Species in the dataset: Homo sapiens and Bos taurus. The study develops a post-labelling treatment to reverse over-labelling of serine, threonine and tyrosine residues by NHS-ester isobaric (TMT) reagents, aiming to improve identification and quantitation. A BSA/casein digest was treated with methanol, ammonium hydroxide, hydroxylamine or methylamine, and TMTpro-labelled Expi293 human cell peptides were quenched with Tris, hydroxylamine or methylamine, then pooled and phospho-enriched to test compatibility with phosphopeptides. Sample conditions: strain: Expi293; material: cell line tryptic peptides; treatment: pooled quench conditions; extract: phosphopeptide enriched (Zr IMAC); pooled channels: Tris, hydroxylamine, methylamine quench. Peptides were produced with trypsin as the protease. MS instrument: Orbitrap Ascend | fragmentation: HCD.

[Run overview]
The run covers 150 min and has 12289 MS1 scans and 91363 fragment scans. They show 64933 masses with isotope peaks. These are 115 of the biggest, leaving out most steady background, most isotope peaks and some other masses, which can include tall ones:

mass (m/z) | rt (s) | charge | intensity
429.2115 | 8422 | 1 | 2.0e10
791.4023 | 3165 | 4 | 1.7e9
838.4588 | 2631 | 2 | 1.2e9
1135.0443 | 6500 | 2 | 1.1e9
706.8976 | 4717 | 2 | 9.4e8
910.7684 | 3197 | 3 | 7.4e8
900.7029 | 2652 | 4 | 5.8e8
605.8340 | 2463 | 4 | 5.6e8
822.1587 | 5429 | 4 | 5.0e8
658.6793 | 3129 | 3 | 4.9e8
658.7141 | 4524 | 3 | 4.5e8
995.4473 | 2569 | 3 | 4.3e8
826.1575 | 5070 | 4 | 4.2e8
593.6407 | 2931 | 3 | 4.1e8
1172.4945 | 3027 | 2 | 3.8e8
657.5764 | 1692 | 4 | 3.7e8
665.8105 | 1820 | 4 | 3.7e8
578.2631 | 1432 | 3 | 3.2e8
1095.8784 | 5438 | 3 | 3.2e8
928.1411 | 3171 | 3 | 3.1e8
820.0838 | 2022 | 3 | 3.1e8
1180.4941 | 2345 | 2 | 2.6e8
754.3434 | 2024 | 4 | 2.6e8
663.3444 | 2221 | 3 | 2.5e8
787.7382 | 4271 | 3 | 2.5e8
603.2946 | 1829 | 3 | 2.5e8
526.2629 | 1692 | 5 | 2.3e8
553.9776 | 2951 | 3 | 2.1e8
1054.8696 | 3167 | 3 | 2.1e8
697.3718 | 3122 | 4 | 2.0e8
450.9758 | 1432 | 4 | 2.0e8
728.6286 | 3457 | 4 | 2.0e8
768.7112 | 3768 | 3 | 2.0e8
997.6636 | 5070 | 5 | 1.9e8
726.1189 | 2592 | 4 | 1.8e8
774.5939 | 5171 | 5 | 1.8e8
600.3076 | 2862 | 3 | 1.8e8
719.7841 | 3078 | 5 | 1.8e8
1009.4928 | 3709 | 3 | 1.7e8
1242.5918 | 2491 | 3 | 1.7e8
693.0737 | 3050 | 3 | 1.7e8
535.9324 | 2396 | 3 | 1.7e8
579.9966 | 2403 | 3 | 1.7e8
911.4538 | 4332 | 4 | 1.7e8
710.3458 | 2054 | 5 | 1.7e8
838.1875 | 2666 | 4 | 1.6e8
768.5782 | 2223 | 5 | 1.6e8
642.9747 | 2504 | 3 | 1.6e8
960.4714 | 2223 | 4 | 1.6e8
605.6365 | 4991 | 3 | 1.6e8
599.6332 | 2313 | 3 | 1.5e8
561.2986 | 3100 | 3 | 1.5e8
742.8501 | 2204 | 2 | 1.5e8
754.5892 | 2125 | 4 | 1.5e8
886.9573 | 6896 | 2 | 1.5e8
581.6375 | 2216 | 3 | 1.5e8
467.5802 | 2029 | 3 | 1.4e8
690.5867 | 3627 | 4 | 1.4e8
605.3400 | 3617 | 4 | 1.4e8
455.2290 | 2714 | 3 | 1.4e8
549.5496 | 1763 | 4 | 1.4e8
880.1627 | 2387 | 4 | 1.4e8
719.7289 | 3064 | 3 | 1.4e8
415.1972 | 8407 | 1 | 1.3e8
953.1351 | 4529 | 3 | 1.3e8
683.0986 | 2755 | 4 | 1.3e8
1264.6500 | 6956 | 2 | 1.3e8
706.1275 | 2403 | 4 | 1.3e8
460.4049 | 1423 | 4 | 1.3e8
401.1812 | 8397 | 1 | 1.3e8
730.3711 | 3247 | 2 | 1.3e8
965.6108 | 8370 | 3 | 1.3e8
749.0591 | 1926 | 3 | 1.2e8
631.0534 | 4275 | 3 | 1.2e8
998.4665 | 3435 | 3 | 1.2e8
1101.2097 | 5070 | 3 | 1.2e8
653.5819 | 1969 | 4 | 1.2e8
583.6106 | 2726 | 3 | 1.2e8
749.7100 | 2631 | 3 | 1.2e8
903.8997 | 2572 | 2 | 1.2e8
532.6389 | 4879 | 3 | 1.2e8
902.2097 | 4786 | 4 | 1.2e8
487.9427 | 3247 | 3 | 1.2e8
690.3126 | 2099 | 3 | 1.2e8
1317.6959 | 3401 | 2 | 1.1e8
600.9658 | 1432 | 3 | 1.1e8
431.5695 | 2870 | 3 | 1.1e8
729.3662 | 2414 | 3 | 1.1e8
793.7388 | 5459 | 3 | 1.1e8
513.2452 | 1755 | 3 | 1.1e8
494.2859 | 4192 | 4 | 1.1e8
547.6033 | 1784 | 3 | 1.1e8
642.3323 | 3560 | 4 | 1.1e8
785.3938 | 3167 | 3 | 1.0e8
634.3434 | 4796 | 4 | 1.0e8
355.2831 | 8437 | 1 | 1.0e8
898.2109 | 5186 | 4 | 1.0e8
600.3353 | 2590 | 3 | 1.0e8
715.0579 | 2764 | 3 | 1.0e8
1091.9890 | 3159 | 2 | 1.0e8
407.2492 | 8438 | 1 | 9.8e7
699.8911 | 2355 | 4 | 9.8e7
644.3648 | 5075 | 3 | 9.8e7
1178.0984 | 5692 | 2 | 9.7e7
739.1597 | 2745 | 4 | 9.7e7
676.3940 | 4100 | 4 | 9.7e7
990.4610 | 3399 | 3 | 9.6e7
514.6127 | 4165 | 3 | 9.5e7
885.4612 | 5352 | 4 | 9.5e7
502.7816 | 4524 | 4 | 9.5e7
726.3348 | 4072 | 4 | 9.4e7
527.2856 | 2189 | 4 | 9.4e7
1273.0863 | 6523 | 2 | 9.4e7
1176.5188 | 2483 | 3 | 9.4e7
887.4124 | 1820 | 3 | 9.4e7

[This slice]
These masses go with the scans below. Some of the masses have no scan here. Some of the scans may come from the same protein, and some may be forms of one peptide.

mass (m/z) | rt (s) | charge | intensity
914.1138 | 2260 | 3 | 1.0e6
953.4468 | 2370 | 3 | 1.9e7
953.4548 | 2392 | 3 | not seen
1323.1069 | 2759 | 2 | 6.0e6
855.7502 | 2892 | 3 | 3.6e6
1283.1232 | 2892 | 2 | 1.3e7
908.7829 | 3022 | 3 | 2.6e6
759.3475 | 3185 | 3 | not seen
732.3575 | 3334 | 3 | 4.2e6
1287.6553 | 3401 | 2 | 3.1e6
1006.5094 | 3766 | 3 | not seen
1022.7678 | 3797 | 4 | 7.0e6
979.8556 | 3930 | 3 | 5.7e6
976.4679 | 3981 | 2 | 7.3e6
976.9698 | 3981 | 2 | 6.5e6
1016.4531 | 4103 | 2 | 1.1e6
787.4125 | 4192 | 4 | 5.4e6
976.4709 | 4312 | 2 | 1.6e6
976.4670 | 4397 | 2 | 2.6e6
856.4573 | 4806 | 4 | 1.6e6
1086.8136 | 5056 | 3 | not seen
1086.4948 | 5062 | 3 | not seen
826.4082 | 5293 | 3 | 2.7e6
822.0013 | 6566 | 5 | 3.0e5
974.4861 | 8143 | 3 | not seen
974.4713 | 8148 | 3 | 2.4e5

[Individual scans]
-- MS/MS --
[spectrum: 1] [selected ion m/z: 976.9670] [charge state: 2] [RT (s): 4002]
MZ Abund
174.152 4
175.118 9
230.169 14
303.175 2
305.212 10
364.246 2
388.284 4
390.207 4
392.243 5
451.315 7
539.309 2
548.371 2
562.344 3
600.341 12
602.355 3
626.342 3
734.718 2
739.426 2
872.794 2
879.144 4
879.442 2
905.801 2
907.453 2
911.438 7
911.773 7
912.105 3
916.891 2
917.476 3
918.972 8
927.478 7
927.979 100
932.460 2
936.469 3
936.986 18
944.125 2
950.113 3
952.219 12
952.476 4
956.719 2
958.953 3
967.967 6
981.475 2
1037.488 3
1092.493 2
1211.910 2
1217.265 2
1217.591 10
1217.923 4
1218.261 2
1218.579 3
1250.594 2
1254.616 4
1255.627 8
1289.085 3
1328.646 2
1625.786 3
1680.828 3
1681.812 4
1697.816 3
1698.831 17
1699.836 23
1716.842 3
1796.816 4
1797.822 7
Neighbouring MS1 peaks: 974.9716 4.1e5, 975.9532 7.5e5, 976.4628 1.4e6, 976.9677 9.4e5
Ions assigned: {"175.118": "y1", "303.175": "y2", "390.207": "y3", "600.341": "y5", "392.243": "b1", "539.309": "b2", "626.342": "b3", "739.426": "b4", "1254.616": "b10-H3PO4", "364.246": "a1", "927.478": "precursor-H3PO4^2", "305.212": "tag ion", "927.979": "precursor-H3PO4^2 13C", "1255.627": "b10-H3PO4 13C"}
Plausible peptides:
1. [+304.2071]-SFSLASSSNS[+79.9663]PISQR as its M+1 isotope - 50%
2. [+304.2071]-SFSLAS[+79.9663]SSNSPISQR as its M+1 isotope - 20%
3. [+304.2071]-SFSLASS[+79.9663]SNSPISQR as its M+1 isotope - 10%
4. [+304.2071]-SFSLASSS[+79.9663]NSPISQR as its M+1 isotope - 10%
The peaks do not settle the modification site.
From: Oxysterol-binding protein-related protein 11 (OSBPL11, Q9BXB4)

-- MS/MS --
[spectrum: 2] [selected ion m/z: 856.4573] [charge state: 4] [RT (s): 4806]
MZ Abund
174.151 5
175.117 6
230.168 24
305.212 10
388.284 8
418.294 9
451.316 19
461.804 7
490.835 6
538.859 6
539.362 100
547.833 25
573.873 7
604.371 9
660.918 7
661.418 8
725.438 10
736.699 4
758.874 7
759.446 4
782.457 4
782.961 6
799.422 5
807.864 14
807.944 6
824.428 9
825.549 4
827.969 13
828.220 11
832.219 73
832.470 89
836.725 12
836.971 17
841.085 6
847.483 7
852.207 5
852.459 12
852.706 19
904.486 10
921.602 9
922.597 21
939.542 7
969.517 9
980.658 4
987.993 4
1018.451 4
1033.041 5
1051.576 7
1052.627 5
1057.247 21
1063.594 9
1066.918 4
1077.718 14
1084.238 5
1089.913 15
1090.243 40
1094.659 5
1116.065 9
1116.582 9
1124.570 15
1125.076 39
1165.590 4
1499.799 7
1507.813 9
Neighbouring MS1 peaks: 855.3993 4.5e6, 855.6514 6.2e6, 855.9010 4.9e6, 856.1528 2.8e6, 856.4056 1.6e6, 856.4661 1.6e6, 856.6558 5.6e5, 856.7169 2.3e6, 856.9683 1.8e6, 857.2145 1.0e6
Ions assigned: {"451.316": "y1", "980.658": "y3", "490.835": "y3^2", "1077.718": "y4", "539.362": "y4^2", "418.294": "b1", "1094.659": "b4", "547.833": "b4^2", "604.371": "b5^2", "660.918": "b6^2", "725.438": "b7^2", "782.457": "b8^2", "904.486": "b10^2", "1033.041": "b12^2", "573.873": "y5-H3PO4^2", "759.446": "y8-H3PO4^2", "799.422": "y8-H2O^2", "1124.570": "b14-H3PO4^2", "852.207": "precursor-NH3^4", "305.212": "tag ion", "661.418": "b6^2 13C", "782.961": "b8^2 13C", "852.459": "precursor-NH3^4 13C", "852.706": "precursor-NH3^4 13C2", "1125.076": "b14-H3PO4^2 13C"}
Plausible peptides:
1. [+304.2071]-LK[+304.2071]EDILENEDEQNS[+79.9663]PPK[+304.2071]K[+304.2071] - 99%
From: Sister chromatid cohesion protein PDS5 homolog B (PDS5B, Q9NTI5)

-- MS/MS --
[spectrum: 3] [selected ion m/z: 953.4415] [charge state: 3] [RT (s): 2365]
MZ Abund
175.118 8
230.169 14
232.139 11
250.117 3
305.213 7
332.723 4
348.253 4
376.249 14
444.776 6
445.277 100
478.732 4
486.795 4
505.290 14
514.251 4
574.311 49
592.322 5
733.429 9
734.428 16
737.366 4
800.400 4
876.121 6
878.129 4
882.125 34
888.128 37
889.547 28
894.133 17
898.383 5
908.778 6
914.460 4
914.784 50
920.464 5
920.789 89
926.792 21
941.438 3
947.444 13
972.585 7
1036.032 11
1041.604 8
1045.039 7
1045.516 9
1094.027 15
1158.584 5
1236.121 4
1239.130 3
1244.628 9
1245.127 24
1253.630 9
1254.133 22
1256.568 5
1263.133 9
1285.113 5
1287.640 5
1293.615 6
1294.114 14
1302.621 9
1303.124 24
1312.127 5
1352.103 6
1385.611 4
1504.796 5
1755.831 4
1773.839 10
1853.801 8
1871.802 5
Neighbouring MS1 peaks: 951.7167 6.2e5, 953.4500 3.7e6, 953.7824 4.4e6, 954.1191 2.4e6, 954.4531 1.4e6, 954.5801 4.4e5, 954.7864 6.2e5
Ions assigned: {"175.118": "y1", "232.139": "y2", "332.723": "y3^2", "889.547": "y5", "445.277": "y5^2", "737.366": "y10^2", "1094.027": "y17^2", "376.249": "b1", "505.290": "b2", "898.383": "b5", "1256.568": "b9", "1385.611": "b10", "972.585": "y6-H3PO4", "486.795": "y6-H3PO4^2", "1504.796": "y11-H3PO4", "1045.039": "y17-H3PO4^2", "574.311": "b3-H3PO4", "800.400": "b5-H3PO4", "1158.584": "b9-H3PO4", "1287.640": "b10-H3PO4", "1871.802": "b15-H3PO4", "1293.615": "b19-H3PO4^2", "348.253": "a1", "920.789": "precursor-H3PO4^3", "947.444": "precursor-H2O^3", "305.213": "tag ion", "1294.114": "b19-H3PO4^2 13C"}
Plausible peptides:
1. [+304.2071]-AES[+79.9663]PESSAIESTQST[+79.9663]PQK[+304.2071]GR - 95%
From: Sister chromatid cohesion protein PDS5 homolog B (PDS5B, Q9NTI5)

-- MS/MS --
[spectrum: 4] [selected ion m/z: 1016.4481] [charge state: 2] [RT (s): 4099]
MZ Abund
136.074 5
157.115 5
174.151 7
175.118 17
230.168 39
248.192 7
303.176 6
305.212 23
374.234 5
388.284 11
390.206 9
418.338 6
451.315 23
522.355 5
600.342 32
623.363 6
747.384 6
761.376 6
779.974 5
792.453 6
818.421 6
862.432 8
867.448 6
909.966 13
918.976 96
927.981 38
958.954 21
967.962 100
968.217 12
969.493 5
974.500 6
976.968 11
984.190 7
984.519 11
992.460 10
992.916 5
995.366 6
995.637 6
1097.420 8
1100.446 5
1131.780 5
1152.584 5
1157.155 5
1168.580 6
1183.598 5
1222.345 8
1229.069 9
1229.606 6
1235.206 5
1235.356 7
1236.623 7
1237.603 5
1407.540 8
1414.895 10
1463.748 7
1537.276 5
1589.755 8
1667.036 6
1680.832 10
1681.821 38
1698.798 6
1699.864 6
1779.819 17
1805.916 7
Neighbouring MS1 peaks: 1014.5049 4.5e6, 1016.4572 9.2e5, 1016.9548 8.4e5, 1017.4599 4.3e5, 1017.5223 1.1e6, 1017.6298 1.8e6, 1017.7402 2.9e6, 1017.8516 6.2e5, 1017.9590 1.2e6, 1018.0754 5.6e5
Ions assigned: {"175.118": "y1", "303.176": "y2", "390.206": "y3", "600.342": "y5", "792.453": "b5-H3PO4", "305.212": "tag ion"}
Plausible peptides:
1. [+304.2071]-S[+79.9663]FSLASSSNS[+79.9663]PISQR - 30%
2. [+304.2071]-S[+79.9663]FSLAS[+79.9663]SSNSPISQR - 20%
3. [+304.2071]-S[+79.9663]FSLASS[+79.9663]SNSPISQR - 15%
4. [+304.2071]-S[+79.9663]FSLASSS[+79.9663]NSPISQR - 10%
The peaks do not settle the modification site.
From: Oxysterol-binding protein-related protein 11 (OSBPL11, Q9BXB4), if the peptide is right

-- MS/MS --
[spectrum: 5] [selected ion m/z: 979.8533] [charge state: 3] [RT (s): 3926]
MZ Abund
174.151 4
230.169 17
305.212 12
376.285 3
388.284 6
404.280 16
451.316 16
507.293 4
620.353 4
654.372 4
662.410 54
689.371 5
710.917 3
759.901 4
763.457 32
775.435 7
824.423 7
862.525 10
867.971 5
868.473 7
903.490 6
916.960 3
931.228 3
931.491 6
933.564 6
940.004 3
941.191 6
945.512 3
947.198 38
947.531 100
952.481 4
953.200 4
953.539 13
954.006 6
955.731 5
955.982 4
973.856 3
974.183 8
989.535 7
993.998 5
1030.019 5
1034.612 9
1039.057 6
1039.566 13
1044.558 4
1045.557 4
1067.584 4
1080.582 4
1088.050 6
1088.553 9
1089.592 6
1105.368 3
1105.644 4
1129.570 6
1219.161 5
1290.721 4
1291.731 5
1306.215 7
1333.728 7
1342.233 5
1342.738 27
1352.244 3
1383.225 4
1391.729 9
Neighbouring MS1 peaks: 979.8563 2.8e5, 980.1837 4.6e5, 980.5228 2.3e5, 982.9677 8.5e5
Ions assigned: {"451.316": "y1", "662.410": "y3", "763.457": "y4", "862.525": "y5", "933.564": "y6", "1034.612": "y7", "1105.644": "y8", "1290.721": "y10", "404.280": "b1", "620.353": "b3", "759.901": "b8^2", "824.423": "b9^2", "916.960": "b11^2", "952.481": "b12^2", "1088.050": "b15^2", "689.371": "b4-H3PO4", "654.372": "b7-H3PO4^2", "710.917": "b8-H3PO4^2", "775.435": "b9-H3PO4^2", "867.971": "b11-H3PO4^2", "903.490": "b12-H3PO4^2", "954.006": "b13-H3PO4^2", "993.998": "b13-H2O^2", "989.535": "b14-H3PO4^2", "1039.057": "b15-H3PO4^2", "1089.592": "b16-H3PO4^2", "1129.570": "b16-H2O^2", "376.285": "a1", "947.198": "precursor-H3PO4^3", "973.856": "precursor-H2O^3", "974.183": "precursor-NH3^3", "305.212": "tag ion", "868.473": "b11-H3PO4^2 13C", "947.531": "precursor-H3PO4^3 13C", "1039.566": "b15-H3PO4^2 13C", "1088.553": "b15^2 13C", "1291.731": "y10 13C"}
Plausible peptides:
1. [+304.2071]-VSES[+79.9663]EGK[+304.2071]LEGQATAVTPNK[+304.2071] - 95%
From: Oxysterol-binding protein-related protein 11 (OSBPL11, Q9BXB4)

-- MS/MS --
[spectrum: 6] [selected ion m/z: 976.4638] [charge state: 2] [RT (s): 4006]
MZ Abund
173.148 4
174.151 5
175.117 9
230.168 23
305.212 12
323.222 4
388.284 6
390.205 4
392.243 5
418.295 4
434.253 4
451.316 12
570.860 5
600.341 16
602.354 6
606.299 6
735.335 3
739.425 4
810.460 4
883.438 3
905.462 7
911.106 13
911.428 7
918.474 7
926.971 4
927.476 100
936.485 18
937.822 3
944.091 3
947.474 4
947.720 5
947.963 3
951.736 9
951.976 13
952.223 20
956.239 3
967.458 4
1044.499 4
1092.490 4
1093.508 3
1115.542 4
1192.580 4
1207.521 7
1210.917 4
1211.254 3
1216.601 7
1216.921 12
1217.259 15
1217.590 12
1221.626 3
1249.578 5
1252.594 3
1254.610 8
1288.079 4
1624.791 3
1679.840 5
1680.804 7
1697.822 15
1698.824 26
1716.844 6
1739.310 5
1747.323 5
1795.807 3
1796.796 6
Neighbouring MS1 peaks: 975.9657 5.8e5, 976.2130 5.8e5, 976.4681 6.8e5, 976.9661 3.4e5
Ions assigned: {"175.117": "y1", "390.205": "y3", "600.341": "y5", "392.243": "b1", "739.425": "b4", "810.460": "b5", "1044.499": "y10-H3PO4", "1115.542": "y11-H3PO4", "1254.610": "b10-H3PO4", "1679.840": "b14-H3PO4", "927.476": "precursor-H3PO4^2", "967.458": "precursor-H2O^2", "305.212": "tag ion"}
Plausible peptides:
1. [+304.2071]-SFSLASSSNS[+79.9663]PISQR - 60%
2. [+304.2071]-SFSLASS[+79.9663]SNSPISQR - 10%
3. [+304.2071]-SFSLASSS[+79.9663]NSPISQR - 10%
4. [+304.2071]-SFSLAS[+79.9663]SSNSPISQR - 10%
The peaks do not settle the modification site.
From: Oxysterol-binding protein-related protein 11 (OSBPL11, Q9BXB4)

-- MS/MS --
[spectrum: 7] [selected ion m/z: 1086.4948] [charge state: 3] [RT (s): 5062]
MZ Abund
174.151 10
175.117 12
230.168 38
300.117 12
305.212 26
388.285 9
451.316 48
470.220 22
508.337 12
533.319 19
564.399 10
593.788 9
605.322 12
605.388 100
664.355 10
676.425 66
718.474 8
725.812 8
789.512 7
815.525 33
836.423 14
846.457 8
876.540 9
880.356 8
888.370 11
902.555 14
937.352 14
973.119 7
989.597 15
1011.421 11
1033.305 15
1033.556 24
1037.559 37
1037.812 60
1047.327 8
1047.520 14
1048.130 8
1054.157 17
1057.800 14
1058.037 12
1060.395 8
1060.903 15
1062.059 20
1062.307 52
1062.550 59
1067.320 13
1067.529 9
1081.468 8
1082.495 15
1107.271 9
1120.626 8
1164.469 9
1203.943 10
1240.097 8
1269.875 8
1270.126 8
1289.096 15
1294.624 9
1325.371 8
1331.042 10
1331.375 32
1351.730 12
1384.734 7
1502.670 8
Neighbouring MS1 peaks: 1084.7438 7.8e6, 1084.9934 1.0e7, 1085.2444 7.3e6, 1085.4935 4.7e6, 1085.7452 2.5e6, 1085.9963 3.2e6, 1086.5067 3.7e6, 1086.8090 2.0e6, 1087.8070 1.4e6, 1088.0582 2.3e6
Ions assigned: {"451.316": "y1", "508.337": "y2", "605.388": "y3", "718.474": "y4", "815.525": "y5", "902.555": "y6", "1120.626": "y8", "1384.734": "y10", "533.319": "b2", "836.423": "b5", "1082.495": "b7", "937.352": "b13^2", "888.370": "b13-H3PO4^2", "1060.395": "b15-H2O^2", "305.212": "tag ion", "1060.903": "b15-H2O^2 13C"}
Plausible peptides:
1. [+304.2071]-LDSSEMDHS[+79.9663]ENEDYTMSSPLPGK[+304.2071] - 90%
From: Sister chromatid cohesion protein PDS5 homolog B (PDS5B, Q9NTI5)

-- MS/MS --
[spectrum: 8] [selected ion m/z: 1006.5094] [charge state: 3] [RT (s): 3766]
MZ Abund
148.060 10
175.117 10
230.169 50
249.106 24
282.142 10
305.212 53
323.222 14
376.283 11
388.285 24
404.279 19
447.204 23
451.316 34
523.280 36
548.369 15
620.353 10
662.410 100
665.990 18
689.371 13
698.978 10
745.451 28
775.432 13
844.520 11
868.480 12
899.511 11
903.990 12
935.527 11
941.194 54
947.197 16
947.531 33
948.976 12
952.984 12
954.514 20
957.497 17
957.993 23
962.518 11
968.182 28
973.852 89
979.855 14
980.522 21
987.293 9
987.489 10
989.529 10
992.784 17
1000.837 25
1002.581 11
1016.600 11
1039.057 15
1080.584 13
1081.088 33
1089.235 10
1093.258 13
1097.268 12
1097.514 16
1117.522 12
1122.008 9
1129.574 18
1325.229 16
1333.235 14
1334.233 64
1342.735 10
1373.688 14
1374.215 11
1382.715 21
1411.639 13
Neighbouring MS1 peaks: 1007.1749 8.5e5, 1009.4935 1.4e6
Compared with scan 5, this peptide measures about 79.97 Da heavier. Recurring here: that scan's b1, b3, y1 and y3.
Ions assigned: {"451.316": "y1", "662.410": "y3", "404.279": "b1", "620.353": "b3", "745.451": "y4-H3PO4", "844.520": "y5-H3PO4", "1016.600": "y7-H3PO4", "1002.581": "y14-H3PO4^2", "689.371": "b4-H3PO4", "775.432": "b9-H3PO4^2", "989.529": "b14-H3PO4^2", "1039.057": "b15-H3PO4^2", "1129.574": "b16-H3PO4^2", "376.283": "a1", "973.852": "precursor-H3PO4^3", "1000.837": "precursor-NH3^3", "305.212": "tag ion"}
Plausible peptides:
1. [+304.2071]-VSES[+79.9663]EGK[+304.2071]LEGQATAVT[+79.9663]PNK[+304.2071] - 95%
From: Oxysterol-binding protein-related protein 11 (OSBPL11, Q9BXB4)

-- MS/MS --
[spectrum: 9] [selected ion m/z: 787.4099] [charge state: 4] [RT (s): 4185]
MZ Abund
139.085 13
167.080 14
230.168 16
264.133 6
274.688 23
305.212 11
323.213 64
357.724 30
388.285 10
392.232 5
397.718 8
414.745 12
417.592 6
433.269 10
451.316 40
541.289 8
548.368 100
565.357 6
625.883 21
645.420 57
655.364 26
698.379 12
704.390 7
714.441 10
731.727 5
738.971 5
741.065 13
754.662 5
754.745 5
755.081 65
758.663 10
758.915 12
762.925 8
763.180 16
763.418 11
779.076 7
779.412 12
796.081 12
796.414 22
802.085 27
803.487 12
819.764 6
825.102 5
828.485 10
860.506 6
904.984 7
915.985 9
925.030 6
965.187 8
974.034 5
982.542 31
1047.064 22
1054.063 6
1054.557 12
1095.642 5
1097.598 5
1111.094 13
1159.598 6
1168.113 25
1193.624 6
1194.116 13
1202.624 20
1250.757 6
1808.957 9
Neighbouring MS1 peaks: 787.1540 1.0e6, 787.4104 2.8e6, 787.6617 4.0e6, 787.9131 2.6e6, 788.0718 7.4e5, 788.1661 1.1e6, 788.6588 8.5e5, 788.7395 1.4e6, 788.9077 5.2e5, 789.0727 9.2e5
Ions assigned: {"451.316": "y1", "548.368": "y2", "274.688": "y2^2", "645.420": "y3", "323.213": "y3^2", "1250.757": "b5", "625.883": "b5^2", "417.592": "b5^3", "738.971": "b7^2", "803.487": "b8^2", "860.506": "b9^2", "925.030": "b10^2", "982.542": "b11^2", "655.364": "b11^3", "1047.064": "b12^2", "698.379": "b12^3", "1111.094": "b13^2", "741.065": "b13^3", "1168.113": "b14^2", "779.076": "b14^3", "714.441": "y4-H3PO4", "357.724": "y4-H3PO4^2", "828.485": "y5-H3PO4", "414.745": "y5-H3PO4^2", "974.034": "b11-NH3^2", "1159.598": "b14-NH3^2", "1202.624": "b15-H3PO4^2", "762.925": "precursor-H3PO4^4", "305.212": "tag ion", "763.180": "precursor-H3PO4^4 13C", "779.412": "b14^3 13C"}
Plausible peptides:
1. [+304.2071]-RLK[+304.2071]EDILENEDEQNS[+79.9663]PPK[+304.2071] - 99%
From: Sister chromatid cohesion protein PDS5 homolog B (PDS5B, Q9NTI5)

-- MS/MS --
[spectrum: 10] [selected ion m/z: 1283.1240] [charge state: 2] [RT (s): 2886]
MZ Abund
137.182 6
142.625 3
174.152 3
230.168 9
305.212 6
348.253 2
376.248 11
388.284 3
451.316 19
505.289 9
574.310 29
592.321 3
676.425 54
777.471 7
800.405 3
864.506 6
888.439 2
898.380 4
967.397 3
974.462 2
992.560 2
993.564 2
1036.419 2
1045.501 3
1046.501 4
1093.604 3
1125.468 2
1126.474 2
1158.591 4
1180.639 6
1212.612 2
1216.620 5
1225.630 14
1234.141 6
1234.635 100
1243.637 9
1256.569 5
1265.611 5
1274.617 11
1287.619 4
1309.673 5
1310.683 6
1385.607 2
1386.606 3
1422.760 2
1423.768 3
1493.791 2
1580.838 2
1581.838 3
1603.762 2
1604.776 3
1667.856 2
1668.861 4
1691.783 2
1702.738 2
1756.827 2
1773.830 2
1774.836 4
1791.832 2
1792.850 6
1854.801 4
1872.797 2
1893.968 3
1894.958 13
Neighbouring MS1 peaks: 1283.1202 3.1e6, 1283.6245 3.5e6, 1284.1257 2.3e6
Relative to scan 3, this peptide measures about 293.07 Da lighter. Shared peaks include that scan's b1, b2, b5, b9 and b10.
Ions assigned: {"451.316": "y1", "676.425": "y3", "777.471": "y4", "864.506": "y5", "992.560": "y6", "1093.604": "y7", "1180.639": "y8", "1309.673": "y9", "1422.760": "y10", "1493.791": "y11", "1580.838": "y12", "1667.856": "y13", "1893.968": "y15", "376.248": "b1", "505.289": "b2", "898.380": "b5", "1256.569": "b9", "1385.607": "b10", "1046.501": "y17-H3PO4^2", "574.310": "b3-H3PO4", "800.405": "b5-H3PO4", "967.397": "b6-H2O", "974.462": "b7-H3PO4", "1045.501": "b8-H3PO4", "1125.468": "b8-H2O", "1158.591": "b9-H3PO4", "1287.619": "b10-H3PO4", "1603.762": "b13-H3PO4", "1791.832": "b15-H3PO4", "1872.797": "b15-NH3", "348.253": "a1", "1234.141": "precursor-H3PO4^2", "1274.617": "precursor-NH3^2", "305.212": "tag ion", "993.564": "y6 13C", "1126.474": "b8-H2O 13C", "1310.683": "y9 13C", "1386.606": "b10 13C", "1423.768": "y10 13C", "1581.838": "y12 13C", "1604.776": "b13-H3PO4 13C"}
Plausible peptides:
1. [+304.2071]-AES[+79.9663]PESSAIESTQSTPQK[+304.2071] - 99%
From: Sister chromatid cohesion protein PDS5 homolog B (PDS5B, Q9NTI5)

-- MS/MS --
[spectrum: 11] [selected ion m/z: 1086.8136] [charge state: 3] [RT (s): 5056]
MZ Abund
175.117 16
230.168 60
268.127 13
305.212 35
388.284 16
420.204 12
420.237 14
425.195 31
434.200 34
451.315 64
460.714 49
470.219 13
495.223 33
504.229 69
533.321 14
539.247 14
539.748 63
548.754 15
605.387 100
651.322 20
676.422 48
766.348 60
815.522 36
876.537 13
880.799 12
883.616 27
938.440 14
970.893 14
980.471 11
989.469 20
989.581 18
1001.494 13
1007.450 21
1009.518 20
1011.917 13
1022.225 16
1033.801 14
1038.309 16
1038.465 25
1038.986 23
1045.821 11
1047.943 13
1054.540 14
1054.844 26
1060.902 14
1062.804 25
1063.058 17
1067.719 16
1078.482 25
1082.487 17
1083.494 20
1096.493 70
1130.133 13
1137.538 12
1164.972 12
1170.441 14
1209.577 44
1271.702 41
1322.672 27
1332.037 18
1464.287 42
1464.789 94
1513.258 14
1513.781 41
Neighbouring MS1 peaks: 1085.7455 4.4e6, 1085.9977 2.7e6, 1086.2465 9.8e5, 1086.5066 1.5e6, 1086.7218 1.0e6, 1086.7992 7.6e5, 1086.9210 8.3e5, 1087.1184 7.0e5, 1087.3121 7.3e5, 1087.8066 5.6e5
Ions assigned: {"451.315": "y1", "605.387": "y3", "815.522": "y5", "989.581": "y7", "533.321": "b2", "1082.487": "b7", "305.212": "tag ion", "1083.494": "b7 13C"}
Plausible peptides:
1. [+304.2071]-LDSSEMDHSENEDY[+79.9663]TMSSPLPGK[+304.2071] as its M+1 isotope - 45%
2. [+304.2071]-LDSSEMDHS[+79.9663]ENEDYTMSSPLPGK[+304.2071] as its M+1 isotope - 15%
The peaks do not settle the modification site.
From: Sister chromatid cohesion protein PDS5 homolog B (PDS5B, Q9NTI5), if the peptide is right

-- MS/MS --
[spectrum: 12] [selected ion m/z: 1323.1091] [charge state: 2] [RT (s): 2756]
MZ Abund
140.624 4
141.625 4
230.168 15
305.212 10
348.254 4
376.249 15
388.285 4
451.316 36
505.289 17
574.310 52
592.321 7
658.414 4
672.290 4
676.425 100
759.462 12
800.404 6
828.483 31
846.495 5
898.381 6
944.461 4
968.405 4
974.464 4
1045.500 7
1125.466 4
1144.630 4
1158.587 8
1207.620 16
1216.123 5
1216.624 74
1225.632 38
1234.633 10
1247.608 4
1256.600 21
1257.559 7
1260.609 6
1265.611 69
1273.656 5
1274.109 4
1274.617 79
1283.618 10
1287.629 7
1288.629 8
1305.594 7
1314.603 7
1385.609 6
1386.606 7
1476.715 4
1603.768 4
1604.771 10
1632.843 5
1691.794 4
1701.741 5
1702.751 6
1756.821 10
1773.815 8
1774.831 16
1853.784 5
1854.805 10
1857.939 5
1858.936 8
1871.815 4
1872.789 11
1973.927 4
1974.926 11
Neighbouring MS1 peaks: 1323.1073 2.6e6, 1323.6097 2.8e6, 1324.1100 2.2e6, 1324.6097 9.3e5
Relative to scan 10, this peptide measures about 79.97 Da heavier. Recurring here: scan 10's b1, b2, b5, b10, y1 and y3. Shifted by that mass: that scan's y5 to 944.461, y8 to 1260.609, y15 to 1973.927.
Ions assigned: {"451.316": "y1", "676.425": "y3", "944.461": "y5", "1260.609": "y8", "1973.927": "y15", "376.249": "b1", "505.289": "b2", "672.290": "b3", "898.381": "b5", "1385.609": "b10", "1701.741": "b13", "658.414": "y3-H2O", "759.462": "y4-H3PO4", "846.495": "y5-H3PO4", "574.310": "b3-H3PO4", "800.404": "b5-H3PO4", "974.464": "b7-H3PO4", "1045.500": "b8-H3PO4", "1125.466": "b8-H2O", "1158.587": "b9-H3PO4", "1287.629": "b10-H3PO4", "1603.768": "b13-H3PO4", "1871.815": "b15-H3PO4", "348.254": "a1", "1274.109": "precursor-H3PO4^2", "1314.603": "precursor-NH3^2", "305.212": "tag ion", "1288.629": "b10-H3PO4 13C", "1386.606": "b10 13C", "1702.751": "b13 13C"}
Plausible peptides:
1. [+304.2071]-AES[+79.9663]PESSAIESTQST[+79.9663]PQK[+304.2071] - 95%
From: Sister chromatid cohesion protein PDS5 homolog B (PDS5B, Q9NTI5)

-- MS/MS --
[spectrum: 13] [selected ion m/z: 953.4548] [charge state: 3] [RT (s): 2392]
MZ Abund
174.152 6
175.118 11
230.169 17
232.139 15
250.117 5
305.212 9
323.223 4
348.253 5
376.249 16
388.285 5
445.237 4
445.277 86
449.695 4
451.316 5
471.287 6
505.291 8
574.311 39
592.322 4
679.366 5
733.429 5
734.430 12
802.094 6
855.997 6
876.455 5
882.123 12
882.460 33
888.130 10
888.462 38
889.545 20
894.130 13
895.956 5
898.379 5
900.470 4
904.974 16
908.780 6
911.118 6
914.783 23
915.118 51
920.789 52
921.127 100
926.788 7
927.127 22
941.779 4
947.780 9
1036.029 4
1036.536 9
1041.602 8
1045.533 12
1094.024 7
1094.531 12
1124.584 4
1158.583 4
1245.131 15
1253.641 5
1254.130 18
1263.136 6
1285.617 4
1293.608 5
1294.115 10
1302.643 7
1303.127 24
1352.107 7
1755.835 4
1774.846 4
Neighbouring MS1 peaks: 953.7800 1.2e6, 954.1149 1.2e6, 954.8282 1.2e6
Ions assigned: {"175.118": "y1", "232.139": "y2", "889.545": "y5", "445.277": "y5^2", "1094.024": "y17^2", "376.249": "b1", "505.291": "b2", "898.379": "b5", "574.311": "b3-H3PO4", "1158.583": "b9-H3PO4", "348.253": "a1", "920.789": "precursor-H3PO4^3", "305.212": "tag ion", "921.127": "precursor-H3PO4^3 13C", "1094.531": "y17^2 13C"}
Plausible peptides:
1. [+304.2071]-AES[+79.9663]PESSAIESTQST[+79.9663]PQK[+304.2071]GR - 40%
2. [+304.2071]-AES[+79.9663]PESSAIES[+79.9663]TQSTPQK[+304.2071]GR - 20%
3. [+304.2071]-AES[+79.9663]PESSAIESTQS[+79.9663]TPQK[+304.2071]GR - 15%
4. [+304.2071]-AES[+79.9663]PESSAIEST[+79.9663]QSTPQK[+304.2071]GR - 5%
The peaks do not settle the modification site.
From: Sister chromatid cohesion protein PDS5 homolog B (PDS5B, Q9NTI5), if the peptide is right

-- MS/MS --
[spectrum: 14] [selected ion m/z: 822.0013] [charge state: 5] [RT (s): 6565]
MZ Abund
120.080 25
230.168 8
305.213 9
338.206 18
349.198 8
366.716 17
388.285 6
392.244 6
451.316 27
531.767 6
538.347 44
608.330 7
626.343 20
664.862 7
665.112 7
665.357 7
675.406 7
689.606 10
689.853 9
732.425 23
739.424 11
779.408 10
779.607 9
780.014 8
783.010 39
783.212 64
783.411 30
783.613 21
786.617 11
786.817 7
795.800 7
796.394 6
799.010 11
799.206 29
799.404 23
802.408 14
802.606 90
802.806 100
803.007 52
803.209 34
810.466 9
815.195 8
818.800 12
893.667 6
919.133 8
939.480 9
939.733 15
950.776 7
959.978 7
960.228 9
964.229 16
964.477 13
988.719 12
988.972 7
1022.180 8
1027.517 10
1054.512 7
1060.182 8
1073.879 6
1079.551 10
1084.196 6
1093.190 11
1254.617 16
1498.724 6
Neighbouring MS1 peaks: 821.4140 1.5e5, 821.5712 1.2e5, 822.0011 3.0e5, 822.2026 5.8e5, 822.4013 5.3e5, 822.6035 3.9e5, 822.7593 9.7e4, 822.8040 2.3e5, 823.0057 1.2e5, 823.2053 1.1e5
Ions assigned: {"451.316": "y1", "538.347": "y2", "675.406": "y3", "338.206": "y3^2", "732.425": "y4", "366.716": "y4^2", "392.244": "b1", "626.343": "b3", "739.424": "b4", "810.466": "b5", "608.330": "b3-H2O", "1254.617": "b10-H3PO4", "802.408": "precursor-H3PO4^5", "120.080": "immonium F", "305.213": "tag ion"}
Plausible peptides:
1. [+304.2071]-SFSLASSSNS[+79.9663]PIS[+79.9663]QRRPSQNAISFFNVGHSK[+304.2071] - 10%
2. [+304.2071]-SFSLASSSNS[+79.9663]PISQRRPS[+79.9663]QNAISFFNVGHSK[+304.2071] - 10%
3. [+304.2071]-SFSLAS[+79.9663]SSNSPIS[+79.9663]QRRPSQNAISFFNVGHSK[+304.2071] - 10%
4. [+304.2071]-SFSLAS[+79.9663]SSNSPISQRRPS[+79.9663]QNAISFFNVGHSK[+304.2071] - 10%
The peaks do not settle the modification site.
From: Oxysterol-binding protein-related protein 11 (OSBPL11, Q9BXB4), if the peptide is right

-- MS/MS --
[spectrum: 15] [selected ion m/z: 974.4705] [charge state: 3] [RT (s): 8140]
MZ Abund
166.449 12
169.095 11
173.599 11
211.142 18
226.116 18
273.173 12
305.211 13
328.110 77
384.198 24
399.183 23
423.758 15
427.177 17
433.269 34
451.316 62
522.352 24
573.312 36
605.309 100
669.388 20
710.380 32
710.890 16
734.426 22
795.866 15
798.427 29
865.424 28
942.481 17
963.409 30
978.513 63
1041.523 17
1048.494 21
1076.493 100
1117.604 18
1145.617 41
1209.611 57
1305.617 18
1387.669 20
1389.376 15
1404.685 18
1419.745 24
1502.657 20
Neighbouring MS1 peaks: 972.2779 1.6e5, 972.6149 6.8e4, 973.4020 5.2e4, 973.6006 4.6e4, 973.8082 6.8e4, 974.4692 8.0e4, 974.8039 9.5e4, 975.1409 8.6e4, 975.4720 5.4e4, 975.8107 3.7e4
Ions assigned: {"451.316": "y1", "522.352": "y2", "669.388": "y3", "798.427": "y4", "1041.523": "y6", "1209.611": "y8", "605.309": "y8^2", "1419.745": "y10", "710.380": "y10^2", "433.269": "b1", "963.409": "b5", "1076.493": "b6", "1502.657": "b10", "734.426": "y4-CH4SO", "1145.617": "y8-CH4SO", "573.312": "y8-CH4SO^2", "865.424": "b5-H3PO4", "978.513": "b6-H3PO4", "1305.617": "b9-H3PO4", "1404.685": "b10-H3PO4", "1048.494": "a6", "169.095": "int. PA", "211.142": "int. IP", "226.116": "int. PAG", "328.110": "int. PDD", "427.177": "int. PDDV", "305.211": "tag ion"}
Plausible peptides:
1. [+304.2071]-QSS[+79.9663]FEIPDDVPLPAGWEM[+15.9949]AK[+304.2071] - 50%
2. [+304.2071]-QS[+79.9663]SFEIPDDVPLPAGWEM[+15.9949]AK[+304.2071] - 45%
The peaks do not settle the modification site.
From: Transcriptional coactivator YAP1 (YAP1, P46937)

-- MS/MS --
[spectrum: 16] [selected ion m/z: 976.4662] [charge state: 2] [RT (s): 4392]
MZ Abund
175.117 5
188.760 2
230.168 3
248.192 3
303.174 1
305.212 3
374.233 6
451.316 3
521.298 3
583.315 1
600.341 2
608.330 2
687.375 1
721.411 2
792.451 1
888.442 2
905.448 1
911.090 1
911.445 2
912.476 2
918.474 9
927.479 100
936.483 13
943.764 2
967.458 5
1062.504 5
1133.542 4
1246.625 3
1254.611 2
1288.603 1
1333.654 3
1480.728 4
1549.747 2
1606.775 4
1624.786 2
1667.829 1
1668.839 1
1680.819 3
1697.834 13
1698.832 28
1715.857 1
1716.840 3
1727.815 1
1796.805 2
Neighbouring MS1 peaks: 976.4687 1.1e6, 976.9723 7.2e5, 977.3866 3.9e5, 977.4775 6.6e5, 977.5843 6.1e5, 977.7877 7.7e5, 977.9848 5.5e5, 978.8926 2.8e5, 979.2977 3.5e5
Ions assigned: {"175.117": "y1", "303.174": "y2", "600.341": "y5", "687.375": "y6", "888.442": "y8", "1062.504": "y10", "1133.542": "y11", "1246.625": "y12", "1333.654": "y13", "1480.728": "y14", "583.315": "y5-NH3", "521.298": "b2-H3PO4", "608.330": "b3-H3PO4", "721.411": "b4-H3PO4", "792.451": "b5-H3PO4", "1254.611": "b10-H3PO4", "927.479": "precursor-H3PO4^2", "967.458": "precursor-H2O^2", "305.212": "tag ion"}
Plausible peptides:
1. [+304.2071]-S[+79.9663]FSLASSSNSPISQR - 99%
From: Oxysterol-binding protein-related protein 11 (OSBPL11, Q9BXB4)

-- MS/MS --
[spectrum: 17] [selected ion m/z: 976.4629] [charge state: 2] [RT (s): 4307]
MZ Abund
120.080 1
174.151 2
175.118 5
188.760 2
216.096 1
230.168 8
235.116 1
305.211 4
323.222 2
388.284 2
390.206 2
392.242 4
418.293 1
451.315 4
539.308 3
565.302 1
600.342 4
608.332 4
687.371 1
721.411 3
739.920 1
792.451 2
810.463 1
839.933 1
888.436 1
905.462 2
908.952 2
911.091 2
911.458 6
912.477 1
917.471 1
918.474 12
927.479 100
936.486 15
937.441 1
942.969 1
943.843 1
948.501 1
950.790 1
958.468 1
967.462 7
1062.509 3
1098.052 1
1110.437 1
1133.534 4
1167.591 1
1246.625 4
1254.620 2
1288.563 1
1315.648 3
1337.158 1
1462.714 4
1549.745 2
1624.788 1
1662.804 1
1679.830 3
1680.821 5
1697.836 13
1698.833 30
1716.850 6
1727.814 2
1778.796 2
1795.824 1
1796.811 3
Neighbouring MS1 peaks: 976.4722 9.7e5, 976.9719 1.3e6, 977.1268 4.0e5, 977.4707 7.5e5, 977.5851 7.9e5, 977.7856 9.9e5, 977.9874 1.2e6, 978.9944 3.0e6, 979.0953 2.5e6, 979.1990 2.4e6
Same precursor as scan 16. A modification may sit on another residue here, which would move the fragments between the two sites. The peaks in common include scan 16's y1, y5, y6, y8, y10, y11 and y12.
Ions assigned: {"175.118": "y1", "390.206": "y3", "600.342": "y5", "687.371": "y6", "888.436": "y8", "1062.509": "y10", "1133.534": "y11", "1246.625": "y12", "392.242": "b1", "539.308": "b2", "1315.648": "y13-H3PO4", "1462.714": "y14-H3PO4", "608.332": "b3-H3PO4", "721.411": "b4-H3PO4", "792.451": "b5-H3PO4", "1167.591": "b9-H3PO4", "1254.620": "b10-H3PO4", "1679.830": "b14-H3PO4", "927.479": "precursor-H3PO4^2", "967.462": "precursor-H2O^2", "216.096": "int. SQ", "120.080": "immonium F", "305.211": "tag ion"}
Plausible peptides:
1. [+304.2071]-SFS[+79.9663]LASSSNSPISQR - 99%
From: Oxysterol-binding protein-related protein 11 (OSBPL11, Q9BXB4)

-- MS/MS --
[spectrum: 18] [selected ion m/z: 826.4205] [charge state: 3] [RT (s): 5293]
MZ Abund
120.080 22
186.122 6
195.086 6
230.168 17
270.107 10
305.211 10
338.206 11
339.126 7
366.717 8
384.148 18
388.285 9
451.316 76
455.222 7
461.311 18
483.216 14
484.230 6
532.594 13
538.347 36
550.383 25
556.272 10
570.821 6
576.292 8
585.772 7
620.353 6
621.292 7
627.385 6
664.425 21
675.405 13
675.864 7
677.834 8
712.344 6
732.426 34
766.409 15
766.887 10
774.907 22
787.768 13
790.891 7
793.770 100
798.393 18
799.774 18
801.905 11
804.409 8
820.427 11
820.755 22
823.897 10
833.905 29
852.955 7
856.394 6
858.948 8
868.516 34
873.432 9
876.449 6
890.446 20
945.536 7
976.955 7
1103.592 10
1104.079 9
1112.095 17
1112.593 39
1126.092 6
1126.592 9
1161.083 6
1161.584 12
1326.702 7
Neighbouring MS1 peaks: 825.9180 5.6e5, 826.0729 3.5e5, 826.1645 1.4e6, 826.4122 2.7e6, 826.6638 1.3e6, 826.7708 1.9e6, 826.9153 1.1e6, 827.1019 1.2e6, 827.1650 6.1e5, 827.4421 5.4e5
Ions assigned: {"451.316": "y1", "538.347": "y2", "675.405": "y3", "338.206": "y3^2", "732.426": "y4", "366.717": "y4^2", "945.536": "y6", "1326.702": "y9", "461.311": "b1", "484.230": "b5^2", "576.292": "b7^2", "823.897": "b11^2", "873.432": "b12^2", "627.385": "b3-H3PO4", "570.821": "b8-H3PO4^2", "774.907": "b11-H3PO4^2", "852.955": "b13-H3PO4^2", "793.770": "precursor-H3PO4^3", "820.427": "precursor-H2O^3", "820.755": "precursor-NH3^3", "195.086": "int. GH", "120.080": "immonium F", "305.211": "tag ion"}
Plausible peptides:
1. [+304.2071]-RPS[+79.9663]QNAISFFNVGHSK[+304.2071] - 90%
From: Oxysterol-binding protein-related protein 11 (OSBPL11, Q9BXB4)

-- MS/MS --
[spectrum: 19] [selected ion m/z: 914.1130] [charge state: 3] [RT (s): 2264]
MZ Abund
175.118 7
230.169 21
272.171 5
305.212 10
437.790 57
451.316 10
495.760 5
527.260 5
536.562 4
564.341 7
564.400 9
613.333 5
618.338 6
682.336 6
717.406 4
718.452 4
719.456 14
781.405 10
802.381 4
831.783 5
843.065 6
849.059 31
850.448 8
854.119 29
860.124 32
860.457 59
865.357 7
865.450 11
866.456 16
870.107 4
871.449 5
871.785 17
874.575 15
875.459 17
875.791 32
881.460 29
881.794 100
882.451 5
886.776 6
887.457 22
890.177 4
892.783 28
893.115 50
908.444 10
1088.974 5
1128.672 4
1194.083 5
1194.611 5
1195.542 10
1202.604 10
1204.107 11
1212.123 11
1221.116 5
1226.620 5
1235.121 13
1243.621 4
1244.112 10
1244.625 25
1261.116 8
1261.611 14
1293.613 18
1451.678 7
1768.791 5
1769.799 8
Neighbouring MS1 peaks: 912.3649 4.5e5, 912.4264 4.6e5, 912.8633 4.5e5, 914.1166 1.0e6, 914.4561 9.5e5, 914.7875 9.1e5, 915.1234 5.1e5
Ions assigned: {"451.316": "y1", "564.400": "y2", "874.575": "y5", "437.790": "y5^2", "613.333": "y8^2", "682.336": "b3", "781.405": "b4", "1088.974": "b18^2", "564.341": "y8-H3PO4^2", "618.338": "b3-CH4SO", "717.406": "b4-CH4SO", "1451.678": "b12-CH4SO", "1768.791": "b15-H3PO4", "881.460": "precursor-H3PO4^3", "892.783": "precursor-CH4SO^3", "908.444": "precursor-NH3^3", "305.212": "tag ion", "893.115": "precursor-CH4SO^3 13C", "1769.799": "b15-H3PO4 13C"}
Plausible peptides:
1. [+304.2071]-M[+15.9949]ETVSNASSSSNPSS[+79.9663]PGRIK[+304.2071] - 75%
2. [+304.2071]-M[+15.9949]ETVSNASSSSNPS[+79.9663]SPGRIK[+304.2071] - 10%
The peaks do not settle the modification site.
From: Sister chromatid cohesion protein PDS5 homolog B (PDS5B, Q9NTI5)

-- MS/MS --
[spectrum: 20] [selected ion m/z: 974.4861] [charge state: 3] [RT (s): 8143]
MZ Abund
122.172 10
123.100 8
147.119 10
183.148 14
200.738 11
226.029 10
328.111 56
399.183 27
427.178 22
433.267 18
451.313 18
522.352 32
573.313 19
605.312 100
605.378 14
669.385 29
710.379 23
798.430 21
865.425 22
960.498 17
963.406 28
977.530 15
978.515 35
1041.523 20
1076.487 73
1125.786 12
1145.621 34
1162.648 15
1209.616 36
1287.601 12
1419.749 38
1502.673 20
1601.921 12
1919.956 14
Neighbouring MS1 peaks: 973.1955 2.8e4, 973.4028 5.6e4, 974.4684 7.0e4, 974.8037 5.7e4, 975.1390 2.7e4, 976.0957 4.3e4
Ions assigned: {"451.313": "y1", "522.352": "y2", "669.385": "y3", "798.430": "y4", "1041.523": "y6", "1209.616": "y8", "605.312": "y8^2", "1419.749": "y10", "710.379": "y10^2", "433.267": "b1", "963.406": "b5", "1076.487": "b6", "1502.673": "b10", "977.530": "y6-CH4SO", "1145.621": "y8-CH4SO", "573.313": "y8-CH4SO^2", "865.425": "b5-H3PO4", "978.515": "b6-H3PO4", "328.111": "int. PDD", "427.178": "int. PDDV"}
Plausible peptides:
1. [+304.2071]-QSS[+79.9663]FEIPDDVPLPAGWEM[+15.9949]AK[+304.2071] - 45%
2. [+304.2071]-QS[+79.9663]SFEIPDDVPLPAGWEM[+15.9949]AK[+304.2071] - 40%
The peaks do not settle the modification site.
From: Transcriptional coactivator YAP1 (YAP1, P46937)

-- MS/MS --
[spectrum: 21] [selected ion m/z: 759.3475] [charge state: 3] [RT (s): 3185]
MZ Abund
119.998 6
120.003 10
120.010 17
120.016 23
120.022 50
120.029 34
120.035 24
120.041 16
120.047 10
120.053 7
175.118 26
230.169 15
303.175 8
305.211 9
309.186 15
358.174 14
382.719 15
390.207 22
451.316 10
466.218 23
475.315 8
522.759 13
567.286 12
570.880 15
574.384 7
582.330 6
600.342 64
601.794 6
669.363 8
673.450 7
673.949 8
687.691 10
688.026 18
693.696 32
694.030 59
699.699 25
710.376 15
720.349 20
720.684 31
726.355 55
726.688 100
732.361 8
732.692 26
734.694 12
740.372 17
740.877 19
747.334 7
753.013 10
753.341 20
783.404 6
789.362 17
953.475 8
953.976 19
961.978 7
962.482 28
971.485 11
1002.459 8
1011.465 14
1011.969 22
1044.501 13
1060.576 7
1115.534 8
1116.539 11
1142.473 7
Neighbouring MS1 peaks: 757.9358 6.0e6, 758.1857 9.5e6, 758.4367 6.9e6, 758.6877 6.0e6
Ions assigned: {"175.118": "y1", "303.175": "y2", "390.207": "y3", "600.342": "y5", "1142.473": "y10", "358.174": "b3^2", "567.286": "b7^2", "582.330": "y5-H2O", "669.363": "y6-H3PO4", "783.404": "y7-H3PO4", "1115.534": "y11-H3PO4", "309.186": "b3-H3PO4^2", "382.719": "b4-H3PO4^2", "466.218": "b5-H2O^2", "522.759": "b6-H2O^2", "1116.539": "b7-NH3", "601.794": "b8-H2O^2", "789.362": "b12-H3PO4^2", "726.355": "precursor-H3PO4^3", "753.013": "precursor-H2O^3", "753.341": "precursor-NH3^3", "305.211": "tag ion", "726.688": "precursor-H3PO4^3 13C"}
Plausible peptides:
1. [+304.2071]-SRS[+79.9663]FSLASSSNS[+79.9663]PISQR as its M+1 isotope - 50%
2. [+304.2071]-S[+79.9663]RSFSLASSSNS[+79.9663]PISQR as its M+1 isotope - 45%
The peaks do not settle the modification site.
From: Oxysterol-binding protein-related protein 11 (OSBPL11, Q9BXB4)

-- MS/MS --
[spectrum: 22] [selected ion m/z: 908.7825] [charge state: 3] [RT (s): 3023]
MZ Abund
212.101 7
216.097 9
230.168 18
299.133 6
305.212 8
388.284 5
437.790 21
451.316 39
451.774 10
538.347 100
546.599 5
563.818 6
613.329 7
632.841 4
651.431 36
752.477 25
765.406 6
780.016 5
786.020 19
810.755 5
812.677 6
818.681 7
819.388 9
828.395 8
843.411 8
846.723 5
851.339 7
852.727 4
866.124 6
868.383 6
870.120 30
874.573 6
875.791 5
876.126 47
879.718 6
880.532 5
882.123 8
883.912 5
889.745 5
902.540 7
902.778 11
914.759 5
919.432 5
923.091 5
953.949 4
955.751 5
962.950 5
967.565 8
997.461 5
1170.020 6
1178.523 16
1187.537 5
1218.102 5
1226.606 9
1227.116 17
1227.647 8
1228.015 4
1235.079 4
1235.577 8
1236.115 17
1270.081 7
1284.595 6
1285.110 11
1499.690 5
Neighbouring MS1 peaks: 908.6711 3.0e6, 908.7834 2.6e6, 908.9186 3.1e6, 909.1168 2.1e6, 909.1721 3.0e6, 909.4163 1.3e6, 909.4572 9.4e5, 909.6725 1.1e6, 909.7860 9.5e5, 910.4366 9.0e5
Ions assigned: {"451.316": "y1", "874.573": "y5", "437.790": "y5^2", "613.329": "y8^2", "765.406": "b4", "1499.690": "b12", "876.126": "precursor-H3PO4^3", "902.778": "precursor-H2O^3", "305.212": "tag ion"}
Plausible peptides:
1. [+304.2071]-METVSNASSSSNPSS[+79.9663]PGRIK[+304.2071] - 45%
2. [+304.2071]-METVSNASSSSNPS[+79.9663]SPGRIK[+304.2071] - 10%
The peaks do not settle the modification site.
From: Sister chromatid cohesion protein PDS5 homolog B (PDS5B, Q9NTI5), if the peptide is right

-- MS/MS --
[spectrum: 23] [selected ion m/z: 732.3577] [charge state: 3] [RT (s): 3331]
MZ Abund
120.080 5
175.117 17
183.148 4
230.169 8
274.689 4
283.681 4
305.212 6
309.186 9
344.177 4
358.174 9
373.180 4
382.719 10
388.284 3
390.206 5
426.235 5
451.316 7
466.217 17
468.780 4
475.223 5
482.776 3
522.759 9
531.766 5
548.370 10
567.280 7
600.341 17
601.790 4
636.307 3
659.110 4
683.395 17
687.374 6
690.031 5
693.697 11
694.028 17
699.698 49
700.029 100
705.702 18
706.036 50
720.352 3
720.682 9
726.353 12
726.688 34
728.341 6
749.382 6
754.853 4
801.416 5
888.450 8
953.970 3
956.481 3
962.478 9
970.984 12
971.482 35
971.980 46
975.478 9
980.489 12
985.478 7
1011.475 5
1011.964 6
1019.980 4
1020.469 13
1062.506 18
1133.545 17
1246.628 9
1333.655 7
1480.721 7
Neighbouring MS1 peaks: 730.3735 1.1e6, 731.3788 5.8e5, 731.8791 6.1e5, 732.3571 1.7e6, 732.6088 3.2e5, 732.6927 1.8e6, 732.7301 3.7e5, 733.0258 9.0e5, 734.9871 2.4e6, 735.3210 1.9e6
Against scan 16, the neutral mass is about 243.13 Da heavier. The peaks in common include that scan's y1, y5, y6, y8, y10, y12, y13 and y14.
Ions assigned: {"175.117": "y1", "390.206": "y3", "600.341": "y5", "687.374": "y6", "801.416": "y7", "888.450": "y8", "975.478": "y9", "1062.506": "y10", "1246.628": "y12", "1333.655": "y13", "1480.721": "y14", "358.174": "b3^2", "475.223": "b5^2", "531.766": "b6^2", "567.280": "b7^2", "754.853": "b11^2", "373.180": "y3-NH3", "309.186": "b3-H3PO4^2", "382.719": "b4-H3PO4^2", "426.235": "b5-H3PO4^2", "466.217": "b5-H2O^2", "482.776": "b6-H3PO4^2", "522.759": "b6-H2O^2", "601.790": "b8-H2O^2", "749.382": "b12-H3PO4^2", "699.698": "precursor-H3PO4^3", "726.353": "precursor-H2O^3", "726.688": "precursor-NH3^3", "120.080": "immonium F", "305.212": "tag ion", "700.029": "precursor-H3PO4^3 13C"}
Plausible peptides:
1. [+304.2071]-S[+79.9663]RSFSLASSSNSPISQR - 55%
2. [+304.2071]-SRS[+79.9663]FSLASSSNSPISQR - 45%
The peaks do not settle the modification site.
From: Oxysterol-binding protein-related protein 11 (OSBPL11, Q9BXB4)

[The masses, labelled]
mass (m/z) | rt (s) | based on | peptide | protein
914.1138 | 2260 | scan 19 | [+304.2071]-M[+15.9949]ETVSNASSSSNPSS[+79.9663]PGRIK[+304.2071] (site uncertain) | PDS5B
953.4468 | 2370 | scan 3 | [+304.2071]-AES[+79.9663]PESSAIESTQST[+79.9663]PQK[+304.2071]GR | PDS5B
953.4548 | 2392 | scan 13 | [+304.2071]-AES[+79.9663]PESSAIESTQST[+79.9663]PQK[+304.2071]GR (only a guess) | PDS5B, if the peptide is right
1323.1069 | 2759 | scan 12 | [+304.2071]-AES[+79.9663]PESSAIESTQST[+79.9663]PQK[+304.2071] | PDS5B
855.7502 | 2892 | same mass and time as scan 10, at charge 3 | [+304.2071]-AES[+79.9663]PESSAIESTQSTPQK[+304.2071] | PDS5B
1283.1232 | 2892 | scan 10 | [+304.2071]-AES[+79.9663]PESSAIESTQSTPQK[+304.2071] | PDS5B
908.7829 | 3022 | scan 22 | [+304.2071]-METVSNASSSSNPSS[+79.9663]PGRIK[+304.2071] (only a guess) | PDS5B, if the peptide is right
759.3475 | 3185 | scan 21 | [+304.2071]-SRS[+79.9663]FSLASSSNS[+79.9663]PISQR as its M+1 isotope (site uncertain) | OSBPL11
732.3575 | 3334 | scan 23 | [+304.2071]-S[+79.9663]RSFSLASSSNSPISQR (site uncertain) | OSBPL11
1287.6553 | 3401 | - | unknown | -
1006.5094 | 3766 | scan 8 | [+304.2071]-VSES[+79.9663]EGK[+304.2071]LEGQATAVT[+79.9663]PNK[+304.2071] | OSBPL11
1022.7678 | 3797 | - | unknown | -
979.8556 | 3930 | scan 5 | [+304.2071]-VSES[+79.9663]EGK[+304.2071]LEGQATAVTPNK[+304.2071] | OSBPL11
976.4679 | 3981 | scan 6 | [+304.2071]-SFSLASSSNS[+79.9663]PISQR (site uncertain) | OSBPL11
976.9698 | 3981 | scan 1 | [+304.2071]-SFSLASSSNS[+79.9663]PISQR as its M+1 isotope (site uncertain) | OSBPL11
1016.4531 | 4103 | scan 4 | [+304.2071]-S[+79.9663]FSLASSSNS[+79.9663]PISQR (only a guess) | OSBPL11, if the peptide is right
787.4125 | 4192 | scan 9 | [+304.2071]-RLK[+304.2071]EDILENEDEQNS[+79.9663]PPK[+304.2071] | PDS5B
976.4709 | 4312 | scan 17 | [+304.2071]-SFS[+79.9663]LASSSNSPISQR | OSBPL11
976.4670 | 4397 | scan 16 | [+304.2071]-S[+79.9663]FSLASSSNSPISQR | OSBPL11
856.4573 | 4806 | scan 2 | [+304.2071]-LK[+304.2071]EDILENEDEQNS[+79.9663]PPK[+304.2071]K[+304.2071] | PDS5B
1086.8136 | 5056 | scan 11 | [+304.2071]-LDSSEMDHSENEDY[+79.9663]TMSSPLPGK[+304.2071] as its M+1 isotope (only a guess) | PDS5B, if the peptide is right
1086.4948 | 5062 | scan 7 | [+304.2071]-LDSSEMDHS[+79.9663]ENEDYTMSSPLPGK[+304.2071] | PDS5B
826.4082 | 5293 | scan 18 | [+304.2071]-RPS[+79.9663]QNAISFFNVGHSK[+304.2071] | OSBPL11
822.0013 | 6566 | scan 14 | [+304.2071]-SFSLASSSNS[+79.9663]PIS[+79.9663]QRRPSQNAISFFNVGHSK[+304.2071] (only a guess) | OSBPL11, if the peptide is right
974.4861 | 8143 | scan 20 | [+304.2071]-QSS[+79.9663]FEIPDDVPLPAGWEM[+15.9949]AK[+304.2071] (site uncertain) | YAP1
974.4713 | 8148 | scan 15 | [+304.2071]-QSS[+79.9663]FEIPDDVPLPAGWEM[+15.9949]AK[+304.2071] (site uncertain) | YAP1

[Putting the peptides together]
- Scans 1, 5, 6, 8, 16, 17, 18, 21 and 23: 4 peptides of Oxysterol-binding protein-related protein 11 (OSBPL11, Q9BXB4). These scans cover residues 12-30 and 170-202 of its 747 residues. Scans 4 and 14 may belong here too.
- Scans 2, 3, 7, 9, 10, 12 and 19: 6 peptides of Sister chromatid cohesion protein PDS5 homolog B (PDS5B, Q9NTI5). These scans cover residues 1152-1171, 1174-1196, 1269-1287 and 1356-1375 of its 1447 residues. Scans 11, 13 and 22 may belong here too.